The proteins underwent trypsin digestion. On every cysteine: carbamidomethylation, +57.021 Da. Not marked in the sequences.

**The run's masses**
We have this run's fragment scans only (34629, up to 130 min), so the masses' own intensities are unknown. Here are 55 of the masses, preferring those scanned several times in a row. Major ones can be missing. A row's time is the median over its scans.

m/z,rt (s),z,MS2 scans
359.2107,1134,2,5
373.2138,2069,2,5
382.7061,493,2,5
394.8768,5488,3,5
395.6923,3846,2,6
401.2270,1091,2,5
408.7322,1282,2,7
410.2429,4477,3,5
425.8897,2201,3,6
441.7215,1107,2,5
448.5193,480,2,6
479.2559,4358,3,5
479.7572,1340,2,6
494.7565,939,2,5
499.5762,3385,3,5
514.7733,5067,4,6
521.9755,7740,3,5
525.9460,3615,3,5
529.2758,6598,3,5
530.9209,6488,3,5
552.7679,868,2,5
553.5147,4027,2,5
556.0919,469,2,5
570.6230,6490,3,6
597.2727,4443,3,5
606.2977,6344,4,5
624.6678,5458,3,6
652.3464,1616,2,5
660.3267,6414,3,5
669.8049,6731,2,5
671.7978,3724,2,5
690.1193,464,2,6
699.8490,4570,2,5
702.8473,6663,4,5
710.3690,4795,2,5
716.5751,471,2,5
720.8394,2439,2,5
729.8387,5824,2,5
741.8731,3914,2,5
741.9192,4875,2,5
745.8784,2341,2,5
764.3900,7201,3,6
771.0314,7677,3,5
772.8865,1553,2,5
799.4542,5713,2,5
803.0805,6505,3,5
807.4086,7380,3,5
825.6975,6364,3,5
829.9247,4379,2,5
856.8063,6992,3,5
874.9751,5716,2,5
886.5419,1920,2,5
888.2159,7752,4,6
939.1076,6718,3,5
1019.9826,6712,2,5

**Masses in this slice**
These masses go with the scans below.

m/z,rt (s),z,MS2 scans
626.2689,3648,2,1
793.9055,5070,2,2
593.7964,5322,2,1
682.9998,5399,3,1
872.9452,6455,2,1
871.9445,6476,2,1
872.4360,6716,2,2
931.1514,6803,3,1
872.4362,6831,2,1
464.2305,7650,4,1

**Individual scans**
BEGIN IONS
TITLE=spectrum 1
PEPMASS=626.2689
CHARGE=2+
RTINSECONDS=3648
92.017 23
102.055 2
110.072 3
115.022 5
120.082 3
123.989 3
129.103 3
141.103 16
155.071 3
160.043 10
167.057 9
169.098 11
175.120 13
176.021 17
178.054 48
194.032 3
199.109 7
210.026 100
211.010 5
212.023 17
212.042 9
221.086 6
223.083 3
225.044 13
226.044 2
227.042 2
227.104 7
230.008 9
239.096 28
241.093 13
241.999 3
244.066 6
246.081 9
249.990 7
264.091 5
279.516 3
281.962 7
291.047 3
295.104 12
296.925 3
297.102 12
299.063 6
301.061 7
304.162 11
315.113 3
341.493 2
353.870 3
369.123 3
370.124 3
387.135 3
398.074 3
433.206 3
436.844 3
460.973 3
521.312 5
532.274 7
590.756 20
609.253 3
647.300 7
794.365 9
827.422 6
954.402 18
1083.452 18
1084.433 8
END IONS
Interpreted peaks:
175.120,y1 +R
304.162,y2 +E
433.206,y3 +E
532.274,y4 +V
647.300,y5 +D
794.365,y6 +F
954.402,y7 +C
1083.452,y8 +E
590.756,y9++ +P
169.098,b2 +AP
141.103,a2
369.123,internal PEC-H2O
387.135,internal PEC
102.055,immonium E
120.082,immonium F
Likeliest peptide: APECFDVEER (prob. 99%)

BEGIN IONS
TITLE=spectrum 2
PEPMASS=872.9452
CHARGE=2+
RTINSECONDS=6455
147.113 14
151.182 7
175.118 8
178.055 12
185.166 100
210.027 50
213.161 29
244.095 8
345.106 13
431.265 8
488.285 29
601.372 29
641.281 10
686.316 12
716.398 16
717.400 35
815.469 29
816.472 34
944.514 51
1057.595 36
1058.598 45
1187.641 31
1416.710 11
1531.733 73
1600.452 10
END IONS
Interpreted peaks:
147.113,y1 +K
431.265,y4 +NGL
488.285,y5 +G
601.372,y6 +L
716.398,y7 +D
815.469,y8 +V
944.514,y9 +E
1057.595,y10 +L
213.161,b2 +VI
185.166,a2
244.095,internal NE
345.106,internal DDN
717.400,y7 isotope
816.472,y8 isotope
1058.598,y10 isotope
Likeliest peptide: VIDDNELEVDLGNGLK isolated at M+2 (prob. 85%) or VIDDN[+0.9840]ELEVDLGNGLK isolated at M+1 (prob. 10%)
The extra dalton could be deamidation or an isotope peak.

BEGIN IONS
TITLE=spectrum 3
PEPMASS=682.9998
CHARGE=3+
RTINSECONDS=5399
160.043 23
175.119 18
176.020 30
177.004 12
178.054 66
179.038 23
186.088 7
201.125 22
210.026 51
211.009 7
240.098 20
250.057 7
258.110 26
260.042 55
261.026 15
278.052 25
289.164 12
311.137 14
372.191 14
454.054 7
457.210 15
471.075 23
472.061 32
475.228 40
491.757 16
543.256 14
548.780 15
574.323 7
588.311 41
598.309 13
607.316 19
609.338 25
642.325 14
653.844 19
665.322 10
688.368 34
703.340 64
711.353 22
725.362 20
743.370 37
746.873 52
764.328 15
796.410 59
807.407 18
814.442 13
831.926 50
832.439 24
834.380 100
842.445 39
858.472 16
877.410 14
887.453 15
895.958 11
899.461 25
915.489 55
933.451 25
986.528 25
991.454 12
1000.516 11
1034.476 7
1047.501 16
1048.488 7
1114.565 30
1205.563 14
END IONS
Interpreted peaks:
175.119,y1 +R
289.164,y2 +N
475.228,y4 +GE
588.311,y5 +L
703.340,y6 +D
834.380,y7 +M
933.451,y8 +V
1047.501,y9 +N
1205.563,y11 +GT
543.256,b5
642.325,b6 +V
743.370,b7 +T
372.191,b7++
842.445,b8 +V
899.461,b9 +G
1000.516,b10 +T
1114.565,b11 +N
607.316,b12++ +V
457.210,y4-H2O
725.362,b7-H2O
491.757,b10-H2O++
548.780,b11-H2O++
598.309,b12-H2O++
814.442,a8
Likeliest peptide: VGRDDVTVGTNVMDLGENR (prob. 99%)

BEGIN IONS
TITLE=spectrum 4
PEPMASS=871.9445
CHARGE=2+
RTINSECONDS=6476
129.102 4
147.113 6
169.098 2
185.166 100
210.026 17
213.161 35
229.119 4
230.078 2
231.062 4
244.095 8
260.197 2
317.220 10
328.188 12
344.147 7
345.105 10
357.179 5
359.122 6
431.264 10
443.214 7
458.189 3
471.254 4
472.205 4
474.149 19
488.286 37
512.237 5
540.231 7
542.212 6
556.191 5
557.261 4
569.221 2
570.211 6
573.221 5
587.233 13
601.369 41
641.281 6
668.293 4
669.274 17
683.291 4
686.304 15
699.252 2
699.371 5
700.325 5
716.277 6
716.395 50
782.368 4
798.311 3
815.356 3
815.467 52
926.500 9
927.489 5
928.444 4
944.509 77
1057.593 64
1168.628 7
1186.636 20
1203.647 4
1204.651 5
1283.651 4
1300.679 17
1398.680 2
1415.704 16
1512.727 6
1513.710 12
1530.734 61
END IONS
Interpreted peaks:
147.113,y1 +K
260.197,y2 +L
317.220,y3 +G
431.264,y4 +N
488.286,y5 +G
601.369,y6 +L
716.395,y7 +D
815.467,y8 +V
944.509,y9 +E
1057.593,y10 +L
1186.636,y11 +E
1300.679,y12 +N
1415.704,y13 +D
1530.734,y14 +D
213.161,b2 +VI
328.188,b3 +D
443.214,b4 +D
557.261,b5 +N
686.304,b6 +E
129.102,y1-H2O
471.254,y5-NH3
699.371,y7-NH3
926.500,y9-H2O
927.489,y9-NH3
1168.628,y11-H2O
1283.651,y12-NH3
1398.680,y13-NH3
1512.727,y14-H2O
1513.710,y14-NH3
540.231,b5-NH3
668.293,b6-H2O
669.274,b6-NH3
782.368,b7-NH3
185.166,a2
229.119,internal ID
230.078,internal DN
231.062,internal DD
244.095,internal NE
344.147,internal IDD
345.105,internal DDN
357.179,internal NEL
359.122,internal DNE
458.189,internal IDDN
472.205,internal DNEL
474.149,internal DDNE
Likeliest peptide: VIDDNELEVDLGNGLK (prob. 99%)

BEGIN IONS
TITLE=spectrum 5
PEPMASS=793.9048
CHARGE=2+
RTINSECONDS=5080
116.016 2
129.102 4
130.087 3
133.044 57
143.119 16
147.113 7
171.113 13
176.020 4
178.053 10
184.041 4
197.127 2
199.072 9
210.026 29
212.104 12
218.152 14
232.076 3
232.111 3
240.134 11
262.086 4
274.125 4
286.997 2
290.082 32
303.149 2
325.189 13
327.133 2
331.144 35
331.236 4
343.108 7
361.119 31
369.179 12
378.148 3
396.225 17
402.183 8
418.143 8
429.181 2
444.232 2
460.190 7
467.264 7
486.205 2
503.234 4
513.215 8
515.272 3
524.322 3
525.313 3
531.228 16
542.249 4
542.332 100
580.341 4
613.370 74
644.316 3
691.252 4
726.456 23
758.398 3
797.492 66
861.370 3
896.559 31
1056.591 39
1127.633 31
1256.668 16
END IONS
Interpreted peaks:
147.113,y1 +K
218.152,y2 +A
331.236,y3 +L
542.332,y5 +PN
613.370,y6 +A
726.456,y7 +I
797.492,y8 +A
896.559,y9 +V
1056.591,y10 +C
1127.633,y11 +A
1256.668,y12 +E
171.113,b2 +GL
331.144,b3 +C
460.190,b4 +E
531.228,b5 +A
691.252,b6 +C
861.370,b8 +VA
129.102,y1-H2O
130.087,y1-NH3
525.313,y5-NH3
513.215,b5-H2O
143.119,a2
303.149,a3
503.234,a5
212.104,internal PN
232.076,internal AC
262.086,internal CE-CO
274.125,internal LC
290.082,internal CE
325.189,internal PNL
343.108,internal CEA-H2O
361.119,internal CEA
396.225,internal IAPN
402.183,internal ACVA
444.232,internal CVAI
133.044,immonium C(cam)
Likeliest peptide: GLCEACVAIAPNLAK (prob. 99%)

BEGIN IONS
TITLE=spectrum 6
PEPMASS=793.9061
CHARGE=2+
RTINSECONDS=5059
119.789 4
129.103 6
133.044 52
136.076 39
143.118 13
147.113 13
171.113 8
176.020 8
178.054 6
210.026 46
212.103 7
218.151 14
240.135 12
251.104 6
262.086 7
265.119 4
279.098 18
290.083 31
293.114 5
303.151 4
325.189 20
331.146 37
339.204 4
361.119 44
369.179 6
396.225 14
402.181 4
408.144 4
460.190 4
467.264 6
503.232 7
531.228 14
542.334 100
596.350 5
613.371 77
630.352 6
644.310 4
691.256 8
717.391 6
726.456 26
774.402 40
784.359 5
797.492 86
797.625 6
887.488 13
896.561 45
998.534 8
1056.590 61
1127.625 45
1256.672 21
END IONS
The same precursor as scan 5 and at about the same time. Recurring here: that scan's y5, y6, y7, y8, y9, y10, y11 and y12.
Interpreted peaks:
147.113,y1 +K
218.151,y2 +A
542.334,y5 +PNL
613.371,y6 +A
726.456,y7 +I
797.492,y8 +A
896.561,y9 +V
1056.590,y10 +C
1127.625,y11 +A
1256.672,y12 +E
171.113,b2 +GL
331.146,b3 +C
460.190,b4 +E
531.228,b5 +A
691.256,b6 +C
129.103,y1-H2O
596.350,y6-NH3
143.118,a2
303.151,a3
503.232,a5
212.103,internal PN
262.086,internal CE-CO
290.083,internal CE
325.189,internal PNL
361.119,internal CEA
396.225,internal IAPN
402.181,internal ACVA
133.044,immonium C(cam)
Likeliest peptide: GLCEACVAIAPNLAK (prob. 99%)

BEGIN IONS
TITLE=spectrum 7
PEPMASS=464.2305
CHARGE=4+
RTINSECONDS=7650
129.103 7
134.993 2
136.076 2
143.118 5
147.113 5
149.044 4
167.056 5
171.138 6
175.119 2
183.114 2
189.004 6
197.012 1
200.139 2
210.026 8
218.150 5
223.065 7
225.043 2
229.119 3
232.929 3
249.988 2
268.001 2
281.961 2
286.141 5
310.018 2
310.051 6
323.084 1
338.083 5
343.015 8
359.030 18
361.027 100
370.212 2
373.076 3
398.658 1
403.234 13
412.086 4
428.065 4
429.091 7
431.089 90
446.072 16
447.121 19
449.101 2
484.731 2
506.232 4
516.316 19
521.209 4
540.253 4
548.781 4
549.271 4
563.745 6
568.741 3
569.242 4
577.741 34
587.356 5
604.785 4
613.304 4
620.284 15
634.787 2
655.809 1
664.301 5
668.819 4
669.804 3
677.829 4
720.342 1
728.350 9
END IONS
Interpreted peaks:
147.113,y1 +K
218.150,y2 +A
403.234,y4 +GQ
516.316,y5 +L
587.356,y6 +A
613.304,y11++
677.829,y12++ +E
728.350,y13++ +T
229.119,b2 +ID
286.141,b3 +G
129.103,y1-H2O
200.139,y2-H2O
604.785,y11-NH3++
668.819,y12-H2O++
Likeliest peptide: IDGITEEIMNIALGQAK + a calcium ion in place of two protons (+37.947 Da) (site open) (prob. 90%)

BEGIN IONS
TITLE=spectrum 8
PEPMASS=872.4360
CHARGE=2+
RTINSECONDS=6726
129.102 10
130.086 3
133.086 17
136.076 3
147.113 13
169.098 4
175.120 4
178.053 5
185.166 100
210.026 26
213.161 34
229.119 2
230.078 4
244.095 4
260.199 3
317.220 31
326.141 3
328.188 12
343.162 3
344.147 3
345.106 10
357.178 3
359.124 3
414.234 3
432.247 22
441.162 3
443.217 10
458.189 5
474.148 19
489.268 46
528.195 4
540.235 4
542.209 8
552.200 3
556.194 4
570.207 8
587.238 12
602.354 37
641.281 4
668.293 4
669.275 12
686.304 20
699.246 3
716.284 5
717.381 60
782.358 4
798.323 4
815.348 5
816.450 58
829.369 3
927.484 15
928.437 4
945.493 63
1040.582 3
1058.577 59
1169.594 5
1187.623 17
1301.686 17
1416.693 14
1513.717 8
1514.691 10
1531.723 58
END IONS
Relative to scan 4, the neutral mass is about 0.98 Da heavier. Recurring here: scan 4's b2, b3, b4, b6, y1, y2 and y3. Shifted by that mass: scan 4's y4 to 432.247, y5 to 489.268, y6 to 602.354, y7 to 717.381, y8 to 816.450.
Interpreted peaks:
147.113,y1 +K
260.199,y2 +L
317.220,y3 +G
432.247,y4 +N[+0.9840]
489.268,y5 +G
602.354,y6 +L
717.381,y7 +D
816.450,y8 +V
945.493,y9 +E
1058.577,y10 +L
1187.623,y11 +E
1416.693,y13 +DN
1531.723,y14 +D
213.161,b2 +VI
328.188,b3 +D
443.217,b4 +D
686.304,b6 +NE
928.437,b8 +LE
129.102,y1-H2O
130.086,y1-NH3
414.234,y4-H2O
927.484,y9-H2O
1513.717,y14-H2O
1514.691,y14-NH3
540.235,b5-NH3
668.293,b6-H2O
669.275,b6-NH3
782.358,b7-NH3
185.166,a2
229.119,internal ID
230.078,internal DN
244.095,internal NE
343.162,internal LGN[+0.9840]G
344.147,internal IDD
345.106,internal DDN
357.178,internal NEL
359.124,internal DNE
458.189,internal IDDN
474.148,internal DDNE
Likeliest peptide: VIDDNELEVDLGN[+0.9840]GLK (prob. 99%)

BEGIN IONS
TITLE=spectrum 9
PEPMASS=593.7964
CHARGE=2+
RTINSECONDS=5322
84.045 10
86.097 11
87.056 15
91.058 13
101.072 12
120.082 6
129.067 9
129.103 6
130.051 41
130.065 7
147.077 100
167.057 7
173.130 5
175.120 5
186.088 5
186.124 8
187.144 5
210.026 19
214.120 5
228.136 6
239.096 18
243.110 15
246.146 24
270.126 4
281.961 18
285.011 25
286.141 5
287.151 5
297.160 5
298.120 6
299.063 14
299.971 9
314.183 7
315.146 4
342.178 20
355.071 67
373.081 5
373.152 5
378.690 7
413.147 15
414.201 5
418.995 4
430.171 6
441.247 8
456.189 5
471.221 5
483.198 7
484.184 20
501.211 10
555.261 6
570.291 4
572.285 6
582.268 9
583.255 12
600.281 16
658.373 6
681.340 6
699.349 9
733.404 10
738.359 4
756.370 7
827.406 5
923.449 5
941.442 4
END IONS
Interpreted peaks:
147.077,y1 +Q
246.146,y2 +V
315.146,b2 +QW
430.171,b3 +D
501.211,b4 +A
600.281,b5 +V
699.349,b6 +V
756.370,b7 +G
827.406,b8 +A
941.442,b9 +N
129.067,y1-H2O
130.051,y1-NH3
228.136,y2-H2O
342.178,y3-H2O
414.201,y4-NH3
471.221,y5-NH3
570.291,y6-NH3
298.120,b2-NH3
413.147,b3-NH3
483.198,b4-H2O
484.184,b4-NH3
582.268,b5-H2O
583.255,b5-NH3
681.340,b6-H2O
738.359,b7-H2O
923.449,b9-H2O
101.072,a1
287.151,a2
572.285,a5
186.088,internal AN
186.124,internal NV-CO
214.120,internal NV
243.110,internal GAN
286.141,internal DAV
373.152,internal WDA
84.045,immonium Q-NH3
87.056,immonium N
Likeliest peptide: QWDAVVGANVQ (prob. 99%)

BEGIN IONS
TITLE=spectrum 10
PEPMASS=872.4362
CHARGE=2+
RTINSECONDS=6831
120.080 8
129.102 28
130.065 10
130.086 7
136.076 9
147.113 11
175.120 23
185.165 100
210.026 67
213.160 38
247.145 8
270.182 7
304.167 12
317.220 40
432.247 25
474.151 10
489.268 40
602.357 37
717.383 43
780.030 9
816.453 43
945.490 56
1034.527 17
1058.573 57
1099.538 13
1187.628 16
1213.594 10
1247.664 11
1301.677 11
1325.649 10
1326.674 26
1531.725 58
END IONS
Same precursor as scan 8, but 2 min later. The peaks in common include that scan's y5, y6, y7, y8, y9, y10, y11 and y14.
Interpreted peaks:
147.113,y1 +K
317.220,y3 +GL
432.247,y4 +N[+0.9840]
489.268,y5 +G
602.357,y6 +L
717.383,y7 +D
816.453,y8 +V
945.490,y9 +E
1058.573,y10 +L
1187.628,y11 +E
1301.677,y12 +N
1531.725,y14 +DD
213.160,b2 +VI
129.102,y1-H2O
130.086,y1-NH3
185.165,a2
474.151,internal DDNE
Likeliest peptide: VIDDNELEVDLGN[+0.9840]GLK (prob. 99%)

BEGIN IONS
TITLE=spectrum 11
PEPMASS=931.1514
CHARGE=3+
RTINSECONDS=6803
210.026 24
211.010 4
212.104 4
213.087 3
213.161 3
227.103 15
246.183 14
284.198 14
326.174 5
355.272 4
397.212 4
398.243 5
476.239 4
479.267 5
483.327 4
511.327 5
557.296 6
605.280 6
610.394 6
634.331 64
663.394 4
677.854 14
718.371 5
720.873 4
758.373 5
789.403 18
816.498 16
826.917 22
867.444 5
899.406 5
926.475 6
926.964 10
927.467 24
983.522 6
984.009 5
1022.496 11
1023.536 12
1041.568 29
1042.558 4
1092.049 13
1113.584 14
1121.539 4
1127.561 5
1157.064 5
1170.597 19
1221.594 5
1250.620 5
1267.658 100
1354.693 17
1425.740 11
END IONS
Interpreted peaks:
246.183,y2 +VK
476.239,y4 +DD
605.280,y5 +E
718.371,y6 +I
789.403,y7 +A
1113.584,y10 +PNI
557.296,y10++
1170.597,y11 +G
634.331,y12++ +P
1354.693,y13 +S
677.854,y13++
1425.740,y14 +A
926.475,y18++
284.198,b3 +IGI
511.327,b6 +VGA
610.394,b7 +V
1041.568,b11
1267.658,b13 +PE
867.444,y17-NH3++
212.104,internal PN
213.161,internal IV
227.103,internal PE
326.174,internal PEV
397.212,internal PEVA
479.267,internal PGPNI
Likeliest peptide: IGIVGAVTNDTPEVASPGPNIAIEDDVK (prob. 99%)

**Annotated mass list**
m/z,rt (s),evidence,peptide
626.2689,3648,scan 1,APECFDVEER
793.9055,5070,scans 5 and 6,GLCEACVAIAPNLAK
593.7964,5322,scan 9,QWDAVVGANVQ
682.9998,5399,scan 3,VGRDDVTVGTNVMDLGENR
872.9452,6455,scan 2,VIDDNELEVDLGNGLK isolated at M+2
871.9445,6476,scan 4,VIDDNELEVDLGNGLK
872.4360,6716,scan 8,VIDDNELEVDLGN[+0.9840]GLK
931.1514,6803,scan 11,IGIVGAVTNDTPEVASPGPNIAIEDDVK
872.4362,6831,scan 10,VIDDNELEVDLGN[+0.9840]GLK
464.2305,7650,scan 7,IDGITEEIMNIALGQAK with a calcium ion in place of two protons (+37.947 Da) (unlocalised)